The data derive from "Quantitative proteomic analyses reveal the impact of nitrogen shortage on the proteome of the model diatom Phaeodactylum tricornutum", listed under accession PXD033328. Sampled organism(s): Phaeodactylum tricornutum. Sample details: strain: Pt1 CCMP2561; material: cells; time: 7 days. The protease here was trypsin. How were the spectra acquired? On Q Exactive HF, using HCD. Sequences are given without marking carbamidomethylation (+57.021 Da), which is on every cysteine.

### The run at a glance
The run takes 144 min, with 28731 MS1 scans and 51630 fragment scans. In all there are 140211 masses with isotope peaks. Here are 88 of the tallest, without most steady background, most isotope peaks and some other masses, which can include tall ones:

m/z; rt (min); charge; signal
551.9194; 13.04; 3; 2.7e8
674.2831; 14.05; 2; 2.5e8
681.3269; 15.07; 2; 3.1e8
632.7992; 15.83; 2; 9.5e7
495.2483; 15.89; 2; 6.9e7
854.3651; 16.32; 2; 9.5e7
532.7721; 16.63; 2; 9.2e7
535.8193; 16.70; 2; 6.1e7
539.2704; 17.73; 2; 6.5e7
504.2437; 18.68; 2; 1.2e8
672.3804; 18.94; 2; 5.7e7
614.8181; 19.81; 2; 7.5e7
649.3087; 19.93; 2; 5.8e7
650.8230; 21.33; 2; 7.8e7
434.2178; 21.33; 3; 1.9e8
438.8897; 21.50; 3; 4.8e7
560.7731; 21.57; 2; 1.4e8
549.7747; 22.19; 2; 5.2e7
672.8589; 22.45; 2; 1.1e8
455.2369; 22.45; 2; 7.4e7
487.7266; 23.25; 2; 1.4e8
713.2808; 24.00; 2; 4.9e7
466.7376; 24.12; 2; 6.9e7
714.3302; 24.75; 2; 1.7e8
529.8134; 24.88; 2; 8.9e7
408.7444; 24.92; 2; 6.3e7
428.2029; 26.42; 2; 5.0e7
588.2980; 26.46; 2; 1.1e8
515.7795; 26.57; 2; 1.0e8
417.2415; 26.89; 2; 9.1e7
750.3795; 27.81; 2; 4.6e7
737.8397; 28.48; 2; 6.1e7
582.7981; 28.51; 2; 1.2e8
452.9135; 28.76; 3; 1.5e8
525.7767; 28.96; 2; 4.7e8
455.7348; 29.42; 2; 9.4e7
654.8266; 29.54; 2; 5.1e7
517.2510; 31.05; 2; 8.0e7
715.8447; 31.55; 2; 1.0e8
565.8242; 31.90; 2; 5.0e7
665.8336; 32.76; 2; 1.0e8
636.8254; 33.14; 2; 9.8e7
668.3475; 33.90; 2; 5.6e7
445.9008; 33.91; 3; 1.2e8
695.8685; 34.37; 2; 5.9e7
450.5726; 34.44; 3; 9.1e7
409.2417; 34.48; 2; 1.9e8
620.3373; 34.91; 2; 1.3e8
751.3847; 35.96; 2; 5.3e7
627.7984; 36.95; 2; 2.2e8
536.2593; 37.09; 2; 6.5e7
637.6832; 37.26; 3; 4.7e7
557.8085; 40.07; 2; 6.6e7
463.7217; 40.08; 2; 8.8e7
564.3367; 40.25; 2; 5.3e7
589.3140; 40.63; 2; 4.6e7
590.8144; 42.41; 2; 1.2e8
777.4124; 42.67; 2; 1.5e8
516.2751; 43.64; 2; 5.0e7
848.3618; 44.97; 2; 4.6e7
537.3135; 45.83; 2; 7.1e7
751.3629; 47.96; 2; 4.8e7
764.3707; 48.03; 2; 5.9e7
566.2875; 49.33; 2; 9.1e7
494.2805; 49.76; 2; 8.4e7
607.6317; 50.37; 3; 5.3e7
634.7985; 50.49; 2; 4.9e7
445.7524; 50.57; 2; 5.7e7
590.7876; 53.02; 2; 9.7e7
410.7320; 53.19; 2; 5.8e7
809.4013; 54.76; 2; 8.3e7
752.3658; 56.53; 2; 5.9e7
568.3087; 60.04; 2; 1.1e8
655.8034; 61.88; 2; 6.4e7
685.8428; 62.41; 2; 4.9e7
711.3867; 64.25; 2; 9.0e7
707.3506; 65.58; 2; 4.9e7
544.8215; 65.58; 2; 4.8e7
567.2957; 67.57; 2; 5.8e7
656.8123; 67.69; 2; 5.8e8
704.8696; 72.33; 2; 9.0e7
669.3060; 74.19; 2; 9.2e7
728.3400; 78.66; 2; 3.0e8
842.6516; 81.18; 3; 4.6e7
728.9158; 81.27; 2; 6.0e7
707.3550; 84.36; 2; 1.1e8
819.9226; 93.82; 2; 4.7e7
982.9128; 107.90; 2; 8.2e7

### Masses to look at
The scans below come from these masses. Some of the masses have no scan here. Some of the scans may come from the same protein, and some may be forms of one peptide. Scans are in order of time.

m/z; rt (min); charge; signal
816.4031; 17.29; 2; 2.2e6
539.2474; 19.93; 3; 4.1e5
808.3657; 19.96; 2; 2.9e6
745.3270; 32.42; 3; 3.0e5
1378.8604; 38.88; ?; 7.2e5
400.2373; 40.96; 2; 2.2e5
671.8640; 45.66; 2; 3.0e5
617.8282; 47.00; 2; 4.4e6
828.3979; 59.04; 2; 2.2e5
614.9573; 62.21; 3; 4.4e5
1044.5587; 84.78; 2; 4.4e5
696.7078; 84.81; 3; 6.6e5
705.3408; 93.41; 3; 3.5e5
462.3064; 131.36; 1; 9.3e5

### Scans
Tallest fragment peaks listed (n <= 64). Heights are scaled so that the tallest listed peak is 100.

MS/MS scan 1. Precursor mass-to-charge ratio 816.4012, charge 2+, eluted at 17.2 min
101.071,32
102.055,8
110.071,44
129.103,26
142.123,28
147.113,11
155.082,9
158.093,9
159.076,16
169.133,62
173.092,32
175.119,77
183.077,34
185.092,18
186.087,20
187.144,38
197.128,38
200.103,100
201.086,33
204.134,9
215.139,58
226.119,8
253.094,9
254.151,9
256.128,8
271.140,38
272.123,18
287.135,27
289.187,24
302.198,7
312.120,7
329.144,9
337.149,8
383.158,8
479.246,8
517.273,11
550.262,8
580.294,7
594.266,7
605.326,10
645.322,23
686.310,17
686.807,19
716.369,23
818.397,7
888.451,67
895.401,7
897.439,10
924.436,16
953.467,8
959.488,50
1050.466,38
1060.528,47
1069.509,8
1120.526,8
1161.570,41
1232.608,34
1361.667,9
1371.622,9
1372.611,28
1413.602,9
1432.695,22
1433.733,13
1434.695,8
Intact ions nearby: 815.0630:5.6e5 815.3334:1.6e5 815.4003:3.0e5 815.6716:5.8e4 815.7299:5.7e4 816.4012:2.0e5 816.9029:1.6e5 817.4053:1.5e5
Top hit: AQAEATTAATAQGVADR (99%)
Protein: 60S ribosomal protein L7 (PTTT1_LOCUS23247, A0A8J9T5X0)
Marked peaks:
101.071,32 imm Q
102.055,8 imm E
110.071,44 ?
129.103,26 ?
142.123,28 ?
147.113,11 ?
155.082,9 internal AT-H2O
158.093,9 y1-NH3
159.076,16 ?
169.133,62 ?
173.092,32 internal AT
175.119,77 y1
183.077,34 b2-NH3
185.092,18 ?
186.087,20 internal QG
187.144,38 ?
197.128,38 ?
200.103,100 b2
201.086,33 internal AE
204.134,9 ?
215.139,58 ?
226.119,8 ?
253.094,9 ?
254.151,9 ?
256.128,8 ?
271.140,38 b3
272.123,18 internal AEA
287.135,27 ?
289.187,24 ?
302.198,7 ?
312.120,7 ?
329.144,9 internal QAE
337.149,8 ?
383.158,8 b4-NH3
479.246,8 ?
517.273,11 y5
550.262,8 ?
580.294,7 ?
594.266,7 ?
605.326,10 ?
645.322,23 y6
686.310,17 ?
686.807,19 ?
716.369,23 y7
818.397,7 ?
888.451,67 y9
895.401,7 ?
897.439,10 ?
924.436,16 ?
953.467,8 ?
959.488,50 y10
1050.466,38 ?
1060.528,47 y11
1069.509,8 ?
1120.526,8 ?
1161.570,41 y12
1232.608,34 y13
1361.667,9 y14
1371.622,9 ?
1372.611,28 ?
1413.602,9 ?
1432.695,22 y15
1433.733,13 ?
1434.695,8 ?

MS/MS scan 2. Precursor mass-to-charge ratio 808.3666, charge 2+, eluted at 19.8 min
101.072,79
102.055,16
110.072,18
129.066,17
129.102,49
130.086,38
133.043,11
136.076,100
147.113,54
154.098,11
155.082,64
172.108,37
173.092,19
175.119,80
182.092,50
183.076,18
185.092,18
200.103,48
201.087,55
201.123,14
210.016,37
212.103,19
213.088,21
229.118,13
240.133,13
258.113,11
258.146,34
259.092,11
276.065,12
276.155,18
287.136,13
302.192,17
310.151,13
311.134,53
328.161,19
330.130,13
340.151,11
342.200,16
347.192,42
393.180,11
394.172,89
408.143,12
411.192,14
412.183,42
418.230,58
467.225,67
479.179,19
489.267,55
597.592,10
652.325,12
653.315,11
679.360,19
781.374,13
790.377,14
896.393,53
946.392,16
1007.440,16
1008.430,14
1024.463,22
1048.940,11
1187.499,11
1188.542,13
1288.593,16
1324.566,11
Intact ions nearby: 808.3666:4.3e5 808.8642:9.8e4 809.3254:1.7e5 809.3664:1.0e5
Top hit: QAQTYQDEYAAAEK (99%)
Protein: 60S ribosomal protein L7 (PTTT1_LOCUS23247, A0A8J9T5X0)
Marked peaks:
101.072,79 a1
102.055,16 imm E
110.072,18 ?
129.066,17 ?
129.102,49 y1-H2O
130.086,38 y1-NH3
133.043,11 ?
136.076,100 imm Y
147.113,54 y1
154.098,11 ?
155.082,64 ?
172.108,37 a2
173.092,19 internal AE-CO
175.119,80 ?
182.092,50 b2-H2O
183.076,18 b2-NH3
185.092,18 ?
200.103,48 b2
201.087,55 internal AE
201.123,14 ?
210.016,37 ?
212.103,19 ?
213.088,21 ?
229.118,13 ?
240.133,13 ?
258.113,11 ?
258.146,34 y2-H2O
259.092,11 ?
276.065,12 ?
276.155,18 y2
287.136,13 ?
302.192,17 ?
310.151,13 b3-H2O
311.134,53 b3-NH3
328.161,19 b3
330.130,13 ?
340.151,11 ?
342.200,16 ?
347.192,42 y3
393.180,11 ?
394.172,89 ?
408.143,12 internal DEY
411.192,14 ?
412.183,42 b4-NH3
418.230,58 y4
467.225,67 ?
479.179,19 internal DEYA
489.267,55 y5
597.592,10 ?
652.325,12 y6
653.315,11 ?
679.360,19 ?
781.374,13 y7
790.377,14 ?
896.393,53 y8
946.392,16 b8-H2O
1007.440,16 y9-NH3
1008.430,14 ?
1024.463,22 y9
1048.940,11 ?
1187.499,11 ?
1188.542,13 ?
1288.593,16 ?
1324.566,11 ?

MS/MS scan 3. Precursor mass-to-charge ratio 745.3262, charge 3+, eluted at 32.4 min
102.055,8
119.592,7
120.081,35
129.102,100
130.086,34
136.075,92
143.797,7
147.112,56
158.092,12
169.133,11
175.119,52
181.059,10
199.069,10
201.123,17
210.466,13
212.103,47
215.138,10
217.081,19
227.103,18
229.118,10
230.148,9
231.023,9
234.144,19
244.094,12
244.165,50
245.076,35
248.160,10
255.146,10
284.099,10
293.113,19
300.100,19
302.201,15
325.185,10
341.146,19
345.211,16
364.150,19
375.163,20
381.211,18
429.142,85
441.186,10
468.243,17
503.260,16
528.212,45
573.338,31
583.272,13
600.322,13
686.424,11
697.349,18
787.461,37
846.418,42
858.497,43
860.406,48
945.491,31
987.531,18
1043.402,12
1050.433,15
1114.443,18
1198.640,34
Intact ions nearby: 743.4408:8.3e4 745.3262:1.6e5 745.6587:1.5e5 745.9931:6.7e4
Top hit: DEIKPNYPVADM[+15.9949]M[+15.9949]DDGYTK (90%)
Protein: thioredoxin-disulfide reductase (NADPH) (PHATRDRAFT_51055, B7G326)
Marked peaks:
102.055,8 imm E
119.592,7 ?
120.081,35 ?
129.102,100 y1-H2O
130.086,34 y1-NH3
136.075,92 imm Y
143.797,7 ?
147.112,56 y1
158.092,12 ?
169.133,11 ?
175.119,52 ?
181.059,10 ?
199.069,10 ?
201.123,17 ?
210.466,13 ?
212.103,47 ?
215.138,10 ?
217.081,19 a2
227.103,18 ?
229.118,10 ?
230.148,9 y2-H2O
231.023,9 ?
234.144,19 ?
244.094,12 ?
244.165,50 ?
245.076,35 b2
248.160,10 y2
255.146,10 ?
284.099,10 ?
293.113,19 ?
300.100,19 ?
302.201,15 ?
325.185,10 ?
341.146,19 ?
345.211,16 ?
364.150,19 ?
375.163,20 internal PNY
381.211,18 ?
429.142,85 ?
441.186,10 ?
468.243,17 y4
503.260,16 internal KPNY
528.212,45 ?
573.338,31 ?
583.272,13 y5
600.322,13 ?
686.424,11 ?
697.349,18 b6
787.461,37 ?
846.418,42 ?
858.497,43 ?
860.406,48 b7
945.491,31 ?
987.531,18 ?
1043.402,12 y9-CH4SO
1050.433,15 ?
1114.443,18 ?
1198.640,34 ?
Probable second peptide in the scan: SSNPNEATLSTPLR, charge 2, m/z 743.88; its peaks: 175.119 -> y1; 573.338 -> y5; 787.461 -> y7; 858.497 -> y8; 1198.640 -> y11

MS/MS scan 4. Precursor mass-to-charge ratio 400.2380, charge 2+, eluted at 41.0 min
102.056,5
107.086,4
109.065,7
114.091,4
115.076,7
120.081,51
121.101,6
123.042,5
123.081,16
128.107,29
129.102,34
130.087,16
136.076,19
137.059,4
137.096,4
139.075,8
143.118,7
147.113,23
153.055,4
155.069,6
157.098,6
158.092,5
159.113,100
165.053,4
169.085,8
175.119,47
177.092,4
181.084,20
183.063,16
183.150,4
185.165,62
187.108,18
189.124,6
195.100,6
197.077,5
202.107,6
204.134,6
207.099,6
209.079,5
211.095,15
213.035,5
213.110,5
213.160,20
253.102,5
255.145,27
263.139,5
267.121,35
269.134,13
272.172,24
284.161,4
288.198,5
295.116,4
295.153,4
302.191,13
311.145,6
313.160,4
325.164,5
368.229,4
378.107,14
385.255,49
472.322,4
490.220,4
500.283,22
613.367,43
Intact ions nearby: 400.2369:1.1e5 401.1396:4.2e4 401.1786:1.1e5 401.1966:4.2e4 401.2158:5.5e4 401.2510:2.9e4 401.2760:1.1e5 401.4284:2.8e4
Top hit: SVLDIPR (98%)
Protein: Ribokinase (PTTT1_LOCUS53960, A0A8J9SY54)
Marked peaks:
102.056,5 ?
107.086,4 ?
109.065,7 ?
114.091,4 ?
115.076,7 ?
120.081,51 ?
121.101,6 ?
123.042,5 ?
123.081,16 ?
128.107,29 ?
129.102,34 ?
130.087,16 ?
136.076,19 ?
137.059,4 ?
137.096,4 ?
139.075,8 ?
143.118,7 ?
147.113,23 ?
153.055,4 ?
155.069,6 ?
157.098,6 ?
158.092,5 y1-NH3
159.113,100 a2
165.053,4 ?
169.085,8 ?
175.119,47 y1
177.092,4 ?
181.084,20 ?
183.063,16 ?
183.150,4 ?
185.165,62 ?
187.108,18 b2
189.124,6 ?
195.100,6 ?
197.077,5 ?
202.107,6 ?
204.134,6 ?
207.099,6 ?
209.079,5 ?
211.095,15 ?
213.035,5 ?
213.110,5 ?
213.160,20 ?
253.102,5 ?
255.145,27 y2-NH3
263.139,5 ?
267.121,35 ?
269.134,13 ?
272.172,24 y2
284.161,4 ?
288.198,5 ?
295.116,4 ?
295.153,4 ?
302.191,13 ?
311.145,6 ?
313.160,4 ?
325.164,5 ?
368.229,4 y3-NH3
378.107,14 ?
385.255,49 y3
472.322,4 ?
490.220,4 ?
500.283,22 y4
613.367,43 y5

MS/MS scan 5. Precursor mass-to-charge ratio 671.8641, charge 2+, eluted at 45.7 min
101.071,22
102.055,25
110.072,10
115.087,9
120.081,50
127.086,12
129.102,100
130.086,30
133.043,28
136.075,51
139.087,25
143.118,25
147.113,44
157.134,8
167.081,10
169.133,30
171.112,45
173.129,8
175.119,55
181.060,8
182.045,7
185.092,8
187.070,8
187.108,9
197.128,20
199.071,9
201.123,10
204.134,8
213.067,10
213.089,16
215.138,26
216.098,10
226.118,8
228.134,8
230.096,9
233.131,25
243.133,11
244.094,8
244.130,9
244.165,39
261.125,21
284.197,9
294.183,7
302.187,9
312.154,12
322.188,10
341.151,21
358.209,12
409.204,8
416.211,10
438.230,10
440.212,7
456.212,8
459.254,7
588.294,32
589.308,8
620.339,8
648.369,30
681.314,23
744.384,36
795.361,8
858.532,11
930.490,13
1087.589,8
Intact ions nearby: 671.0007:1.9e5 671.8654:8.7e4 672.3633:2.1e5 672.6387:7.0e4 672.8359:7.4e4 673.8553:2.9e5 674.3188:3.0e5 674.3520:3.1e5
Top hit: LGLESVGVETNPK (99%)
Protein: thioredoxin-disulfide reductase (NADPH) (PHATRDRAFT_51055, B7G326)
Marked peaks:
101.071,22 ?
102.055,25 imm E
110.072,10 ?
115.087,9 ?
120.081,50 ?
127.086,12 ?
129.102,100 y1-H2O
130.086,30 y1-NH3
133.043,28 ?
136.075,51 ?
139.087,25 ?
143.118,25 a2
147.113,44 y1
157.134,8 ?
167.081,10 ?
169.133,30 ?
171.112,45 b2
173.129,8 ?
175.119,55 ?
181.060,8 ?
182.045,7 ?
185.092,8 ?
187.070,8 ?
187.108,9 ?
197.128,20 ?
199.071,9 ?
201.123,10 ?
204.134,8 ?
213.067,10 ?
213.089,16 ?
215.138,26 ?
216.098,10 ?
226.118,8 internal SVG-H2O
228.134,8 ?
230.096,9 ?
233.131,25 ?
243.133,11 ?
244.094,8 ?
244.130,9 internal SVG
244.165,39 y2
261.125,21 ?
284.197,9 b3
294.183,7 ?
302.187,9 ?
312.154,12 ?
322.188,10 ?
341.151,21 ?
358.209,12 y3
409.204,8 ?
416.211,10 ?
438.230,10 ?
440.212,7 ?
456.212,8 ?
459.254,7 y4
588.294,32 y5
589.308,8 ?
620.339,8 ?
648.369,30 ?
681.314,23 ?
744.384,36 y7
795.361,8 ?
858.532,11 ?
930.490,13 y9
1087.589,8 ?

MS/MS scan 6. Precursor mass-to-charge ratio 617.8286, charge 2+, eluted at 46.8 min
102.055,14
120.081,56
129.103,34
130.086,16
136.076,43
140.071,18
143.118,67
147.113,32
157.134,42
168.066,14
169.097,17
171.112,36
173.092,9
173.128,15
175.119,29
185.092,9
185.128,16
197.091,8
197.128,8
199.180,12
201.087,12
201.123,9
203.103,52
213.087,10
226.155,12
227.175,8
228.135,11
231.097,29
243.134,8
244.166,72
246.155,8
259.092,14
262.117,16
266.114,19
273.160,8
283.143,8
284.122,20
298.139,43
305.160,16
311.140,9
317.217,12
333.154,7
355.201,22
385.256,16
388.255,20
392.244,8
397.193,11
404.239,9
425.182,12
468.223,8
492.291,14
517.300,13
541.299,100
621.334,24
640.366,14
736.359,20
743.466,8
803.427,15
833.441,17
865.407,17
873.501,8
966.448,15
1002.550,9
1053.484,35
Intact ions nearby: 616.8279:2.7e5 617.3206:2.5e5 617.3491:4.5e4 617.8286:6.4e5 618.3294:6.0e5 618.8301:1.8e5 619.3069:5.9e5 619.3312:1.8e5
Top hit: VAGGFYVPAEPK (99%)
Protein: 60S ribosomal protein L7 (PTTT1_LOCUS23247, A0A8J9T5X0)
Marked peaks:
102.055,14 imm E
120.081,56 imm F
129.103,34 y1-H2O
130.086,16 y1-NH3
136.076,43 imm Y
140.071,18 ?
143.118,67 a2
147.113,32 y1
157.134,42 ?
168.066,14 ?
169.097,17 ?
171.112,36 b2
173.092,9 ?
173.128,15 ?
175.119,29 ?
185.092,9 ?
185.128,16 ?
197.091,8 ?
197.128,8 ?
199.180,12 ?
201.087,12 ?
201.123,9 ?
203.103,52 ?
213.087,10 ?
226.155,12 y2-H2O
227.175,8 ?
228.135,11 b3
231.097,29 ?
243.134,8 ?
244.166,72 y2
246.155,8 ?
259.092,14 ?
262.117,16 internal GGF
266.114,19 ?
273.160,8 ?
283.143,8 ?
284.122,20 ?
298.139,43 internal PAE
305.160,16 ?
311.140,9 ?
317.217,12 ?
333.154,7 internal AGGF
355.201,22 y3-H2O
385.256,16 ?
388.255,20 ?
392.244,8 ?
397.193,11 ?
404.239,9 ?
425.182,12 internal GGFY
468.223,8 ?
492.291,14 ?
517.300,13 ?
541.299,100 y5
621.334,24 ?
640.366,14 y6
736.359,20 ?
743.466,8 ?
803.427,15 y7
833.441,17 ?
865.407,17 ?
873.501,8 ?
966.448,15 ?
1002.550,9 ?
1053.484,35 ?
Probable second peptide in the scan: TEEELIEAGIK, charge 2, m/z 616.32; its peaks: 231.097 -> b2; 317.217 -> y3; 388.255 -> y4; 517.300 -> y5; 743.466 -> y7

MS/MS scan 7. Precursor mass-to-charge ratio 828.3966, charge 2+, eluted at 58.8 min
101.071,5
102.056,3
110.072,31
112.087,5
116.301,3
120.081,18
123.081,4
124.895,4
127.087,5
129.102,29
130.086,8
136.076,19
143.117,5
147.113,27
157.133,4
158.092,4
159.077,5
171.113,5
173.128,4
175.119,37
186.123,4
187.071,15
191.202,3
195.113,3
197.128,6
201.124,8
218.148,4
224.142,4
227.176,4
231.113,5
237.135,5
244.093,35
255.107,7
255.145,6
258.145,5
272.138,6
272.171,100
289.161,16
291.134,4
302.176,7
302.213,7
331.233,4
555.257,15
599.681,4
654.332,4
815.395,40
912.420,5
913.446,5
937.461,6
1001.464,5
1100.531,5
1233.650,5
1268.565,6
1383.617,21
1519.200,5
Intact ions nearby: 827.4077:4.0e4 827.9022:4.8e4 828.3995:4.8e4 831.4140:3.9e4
Top hit: DRPELWDGALDDPR with an M+1 precursor (70%)
Protein: Ribokinase (PTTT1_LOCUS53960, A0A8J9SY54), if the peptide is right
Marked peaks:
101.071,5 ?
102.056,3 imm E
110.072,31 ?
112.087,5 imm R-NH3
116.301,3 ?
120.081,18 ?
123.081,4 ?
124.895,4 ?
127.087,5 ?
129.102,29 ?
130.086,8 ?
136.076,19 ?
143.117,5 ?
147.113,27 ?
157.133,4 ?
158.092,4 y1-NH3
159.077,5 ?
171.113,5 ?
173.128,4 ?
175.119,37 y1
186.123,4 ?
187.071,15 ?
191.202,3 ?
195.113,3 ?
197.128,6 ?
201.124,8 ?
218.148,4 ?
224.142,4 ?
227.176,4 ?
231.113,5 ?
237.135,5 ?
244.093,35 internal DGA
255.107,7 b2-NH3
255.145,6 y2-NH3
258.145,5 ?
272.138,6 b2
272.171,100 y2
289.161,16 ?
291.134,4 ?
302.176,7 ?
302.213,7 ?
331.233,4 ?
555.257,15 ?
599.681,4 ?
654.332,4 ?
815.395,40 ?
912.420,5 b7
913.446,5 ?
937.461,6 ?
1001.464,5 ?
1100.531,5 ?
1233.650,5 ?
1268.565,6 ?
1383.617,21 b12
1519.200,5 ?

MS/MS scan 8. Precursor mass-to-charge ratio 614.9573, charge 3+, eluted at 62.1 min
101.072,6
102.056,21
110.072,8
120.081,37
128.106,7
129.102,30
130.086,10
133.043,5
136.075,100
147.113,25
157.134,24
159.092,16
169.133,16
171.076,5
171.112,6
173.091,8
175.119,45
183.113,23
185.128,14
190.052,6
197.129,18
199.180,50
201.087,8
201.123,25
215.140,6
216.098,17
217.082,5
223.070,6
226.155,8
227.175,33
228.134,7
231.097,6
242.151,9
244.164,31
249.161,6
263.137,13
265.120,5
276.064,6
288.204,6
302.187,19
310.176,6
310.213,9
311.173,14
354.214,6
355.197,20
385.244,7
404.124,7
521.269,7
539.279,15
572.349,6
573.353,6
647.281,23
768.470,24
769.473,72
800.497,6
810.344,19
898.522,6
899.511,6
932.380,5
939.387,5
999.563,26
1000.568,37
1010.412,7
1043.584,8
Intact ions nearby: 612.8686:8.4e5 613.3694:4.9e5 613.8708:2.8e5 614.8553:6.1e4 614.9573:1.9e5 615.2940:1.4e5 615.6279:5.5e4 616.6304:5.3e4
Top hit: EVLNTYIAEYCDQPK (90%)
Protein: ATP-dependent Clp protease proteolytic subunit (PTTT1_LOCUS34714, A0A8J9X4G3)
Marked peaks:
101.072,6 imm Q
102.056,21 a1
110.072,8 ?
120.081,37 ?
128.106,7 ?
129.102,30 y1-H2O
130.086,10 y1-NH3
133.043,5 imm C(cam)
136.075,100 imm Y
147.113,25 y1
157.134,24 ?
159.092,16 ?
169.133,16 ?
171.076,5 ?
171.112,6 ?
173.091,8 ?
175.119,45 ?
183.113,23 ?
185.128,14 ?
190.052,6 ?
197.129,18 ?
199.180,50 ?
201.087,8 ?
201.123,25 a2
215.140,6 ?
216.098,17 ?
217.082,5 ?
223.070,6 ?
226.155,8 y2-H2O
227.175,33 ?
228.134,7 ?
231.097,6 ?
242.151,9 ?
244.164,31 y2
249.161,6 ?
263.137,13 ?
265.120,5 ?
276.064,6 ?
288.204,6 ?
302.187,19 ?
310.176,6 ?
310.213,9 ?
311.173,14 ?
354.214,6 y3-H2O
355.197,20 y3-NH3
385.244,7 ?
404.124,7 internal CDQ
521.269,7 ?
539.279,15 b5-H2O
572.349,6 ?
573.353,6 ?
647.281,23 y5
768.470,24 ?
769.473,72 ?
800.497,6 ?
810.344,19 y6
898.522,6 ?
899.511,6 ?
932.380,5 ?
939.387,5 y7
999.563,26 ?
1000.568,37 ?
1010.412,7 ?
1043.584,8 ?

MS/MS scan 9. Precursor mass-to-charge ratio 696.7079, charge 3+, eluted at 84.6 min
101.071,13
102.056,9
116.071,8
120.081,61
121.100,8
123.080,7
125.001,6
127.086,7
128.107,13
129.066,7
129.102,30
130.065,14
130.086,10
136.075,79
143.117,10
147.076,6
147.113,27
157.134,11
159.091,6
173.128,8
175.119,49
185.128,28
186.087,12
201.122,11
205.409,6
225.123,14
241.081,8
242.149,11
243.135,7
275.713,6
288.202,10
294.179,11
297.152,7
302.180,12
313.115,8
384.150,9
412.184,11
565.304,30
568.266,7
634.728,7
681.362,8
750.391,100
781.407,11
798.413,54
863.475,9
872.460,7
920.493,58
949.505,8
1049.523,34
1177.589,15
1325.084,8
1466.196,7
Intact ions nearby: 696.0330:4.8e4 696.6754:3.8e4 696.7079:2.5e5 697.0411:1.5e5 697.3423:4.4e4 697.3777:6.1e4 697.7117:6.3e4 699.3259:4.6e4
Top hit: IAIADNTVIQEGLGQYNIR (99%)
Protein: 60S ribosomal protein L7 (PTTT1_LOCUS23247, A0A8J9T5X0)
Marked peaks:
101.071,13 imm Q
102.056,9 imm E
116.071,8 ?
120.081,61 ?
121.100,8 ?
123.080,7 ?
125.001,6 ?
127.086,7 ?
128.107,13 ?
129.066,7 ?
129.102,30 ?
130.065,14 ?
130.086,10 ?
136.075,79 imm Y
143.117,10 ?
147.076,6 ?
147.113,27 ?
157.134,11 a2
159.091,6 ?
173.128,8 internal TV-CO
175.119,49 y1
185.128,28 b2
186.087,12 internal GQ
201.122,11 internal TV
205.409,6 ?
225.123,14 ?
241.081,8 ?
242.149,11 internal IQ
243.135,7 ?
275.713,6 ?
288.202,10 y2
294.179,11 ?
297.152,7 ?
302.180,12 ?
313.115,8 ?
384.150,9 ?
412.184,11 ?
565.304,30 y4
568.266,7 ?
634.728,7 ?
681.362,8 b7-H2O
750.391,100 y6
781.407,11 b8-NH3
798.413,54 ?
863.475,9 y7
872.460,7 ?
920.493,58 y8
949.505,8 ?
1049.523,34 y9
1177.589,15 y10
1325.084,8 ?
1466.196,7 ?

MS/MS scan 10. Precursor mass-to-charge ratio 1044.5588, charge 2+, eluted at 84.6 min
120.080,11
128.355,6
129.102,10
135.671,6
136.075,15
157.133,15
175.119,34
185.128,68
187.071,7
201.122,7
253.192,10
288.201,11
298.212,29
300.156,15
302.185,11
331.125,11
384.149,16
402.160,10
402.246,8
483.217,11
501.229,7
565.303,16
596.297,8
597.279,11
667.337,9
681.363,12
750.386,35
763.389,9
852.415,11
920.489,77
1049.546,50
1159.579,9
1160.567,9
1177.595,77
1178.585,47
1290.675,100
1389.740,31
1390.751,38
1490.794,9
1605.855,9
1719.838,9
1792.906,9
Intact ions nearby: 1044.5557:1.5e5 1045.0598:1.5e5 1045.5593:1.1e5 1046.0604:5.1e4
Same neutral mass as scan 9, at another charge and at about the same time. The peaks in common include scan 9's b2, y1, y2, y4, y6, y8, y9 and y10.
Top hit: IAIADNTVIQEGLGQYNIR (99%)
Protein: 60S ribosomal protein L7 (PTTT1_LOCUS23247, A0A8J9T5X0)
Marked peaks:
120.080,11 ?
128.355,6 ?
129.102,10 ?
135.671,6 ?
136.075,15 imm Y
157.133,15 a2
175.119,34 y1
185.128,68 b2
187.071,7 internal AD
201.122,7 internal TV
253.192,10 ?
288.201,11 y2
298.212,29 b3
300.156,15 internal IAD
302.185,11 ?
331.125,11 internal DNT
384.149,16 ?
402.160,10 internal ADNT
402.246,8 y3
483.217,11 ?
501.229,7 ?
565.303,16 y4
596.297,8 ?
597.279,11 ?
667.337,9 ?
681.363,12 b7-H2O
750.386,35 y6
763.389,9 ?
852.415,11 ?
920.489,77 y8
1049.546,50 y9
1159.579,9 y10-H2O
1160.567,9 y10-NH3
1177.595,77 y10
1178.585,47 ?
1290.675,100 y11
1389.740,31 y12
1390.751,38 y12 isotope
1490.794,9 y13
1605.855,9 ?
1719.838,9 y15
1792.906,9 ?

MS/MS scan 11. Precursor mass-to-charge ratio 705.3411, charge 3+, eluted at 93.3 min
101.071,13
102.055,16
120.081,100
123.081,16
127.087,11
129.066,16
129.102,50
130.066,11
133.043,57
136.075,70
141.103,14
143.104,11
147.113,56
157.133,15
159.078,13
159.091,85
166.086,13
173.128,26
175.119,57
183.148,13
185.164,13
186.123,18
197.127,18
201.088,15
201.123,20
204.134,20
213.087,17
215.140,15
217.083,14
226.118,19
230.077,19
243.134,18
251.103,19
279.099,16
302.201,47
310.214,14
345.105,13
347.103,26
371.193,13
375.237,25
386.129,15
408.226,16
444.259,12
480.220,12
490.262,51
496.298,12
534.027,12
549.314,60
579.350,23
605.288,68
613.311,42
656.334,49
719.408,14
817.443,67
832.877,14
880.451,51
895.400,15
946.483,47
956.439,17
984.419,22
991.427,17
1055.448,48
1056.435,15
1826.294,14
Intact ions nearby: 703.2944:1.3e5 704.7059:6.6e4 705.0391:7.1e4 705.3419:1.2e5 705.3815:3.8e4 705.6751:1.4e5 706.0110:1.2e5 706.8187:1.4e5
Top hit: VM[+15.9949]DEHDAIGALELVDDSLR (90%)
Protein: Ribokinase (PTTT1_LOCUS53960, A0A8J9SY54)
Marked peaks:
101.071,13 ?
102.055,16 imm E
120.081,100 ?
123.081,16 ?
127.087,11 ?
129.066,16 ?
129.102,50 ?
130.066,11 ?
133.043,57 ?
136.075,70 ?
141.103,14 ?
143.104,11 ?
147.113,56 ?
157.133,15 ?
159.078,13 ?
159.091,85 ?
166.086,13 ?
173.128,26 ?
175.119,57 y1
183.148,13 ?
185.164,13 ?
186.123,18 ?
197.127,18 ?
201.088,15 ?
201.123,20 ?
204.134,20 ?
213.087,17 ?
215.140,15 ?
217.083,14 ?
226.118,19 ?
230.077,19 ?
243.134,18 ?
251.103,19 ?
279.099,16 ?
302.201,47 ?
310.214,14 ?
345.105,13 ?
347.103,26 ?
371.193,13 internal GALE
375.237,25 y3
386.129,15 ?
408.226,16 ?
444.259,12 ?
480.220,12 ?
490.262,51 y4
496.298,12 ?
534.027,12 ?
549.314,60 ?
579.350,23 ?
605.288,68 y5
613.311,42 ?
656.334,49 ?
719.408,14 ?
817.443,67 y7
832.877,14 ?
880.451,51 ?
895.400,15 ?
946.483,47 y8
956.439,17 ?
984.419,22 b9
991.427,17 ?
1055.448,48 b10
1056.435,15 ?
1826.294,14 ?

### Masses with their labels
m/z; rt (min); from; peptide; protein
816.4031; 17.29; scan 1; AQAEATTAATAQGVADR; 60S ribosomal protein L7 (A0A8J9T5X0)
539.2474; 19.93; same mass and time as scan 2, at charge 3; QAQTYQDEYAAAEK; 60S ribosomal protein L7 (A0A8J9T5X0)
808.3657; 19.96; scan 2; QAQTYQDEYAAAEK; 60S ribosomal protein L7 (A0A8J9T5X0)
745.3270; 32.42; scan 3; DEIKPNYPVADM[+15.9949]M[+15.9949]DDGYTK; thioredoxin-disulfide reductase (NADPH) (B7G326)
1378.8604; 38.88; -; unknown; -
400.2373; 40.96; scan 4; SVLDIPR; Ribokinase (A0A8J9SY54)
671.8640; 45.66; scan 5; LGLESVGVETNPK; thioredoxin-disulfide reductase (NADPH) (B7G326)
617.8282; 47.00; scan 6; VAGGFYVPAEPK; 60S ribosomal protein L7 (A0A8J9T5X0)
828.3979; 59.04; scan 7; DRPELWDGALDDPR with an M+1 precursor (uncertain); Ribokinase (A0A8J9SY54), if the peptide is right
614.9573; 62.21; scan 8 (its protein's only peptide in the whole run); EVLNTYIAEYCDQPK; ATP-dependent Clp protease proteolytic subunit (A0A8J9X4G3) (rests on one peptide)
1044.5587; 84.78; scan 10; IAIADNTVIQEGLGQYNIR; 60S ribosomal protein L7 (A0A8J9T5X0)
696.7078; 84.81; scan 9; IAIADNTVIQEGLGQYNIR; 60S ribosomal protein L7 (A0A8J9T5X0)
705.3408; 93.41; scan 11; VM[+15.9949]DEHDAIGALELVDDSLR; Ribokinase (A0A8J9SY54)
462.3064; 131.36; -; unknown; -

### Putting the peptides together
- Scans 1, 2, 6, 9 and 10: 4 peptides of 60S ribosomal protein L7 (PTTT1_LOCUS23247, A0A8J9T5X0). These scans cover residues 20-36, 42-55, 66-77 and 156-174 of its 239 residues.
- Scans 3 and 5: 2 peptides of thioredoxin-disulfide reductase (NADPH) (PHATRDRAFT_51055, B7G326). These scans cover residues 113-131 and 433-445 of its 630 residues.
- Scans 4 and 11: 2 peptides of Ribokinase (PTTT1_LOCUS53960, A0A8J9SY54). These scans cover residues 369-375 and 689-707 of its 709 residues. Scan 7 may belong here too.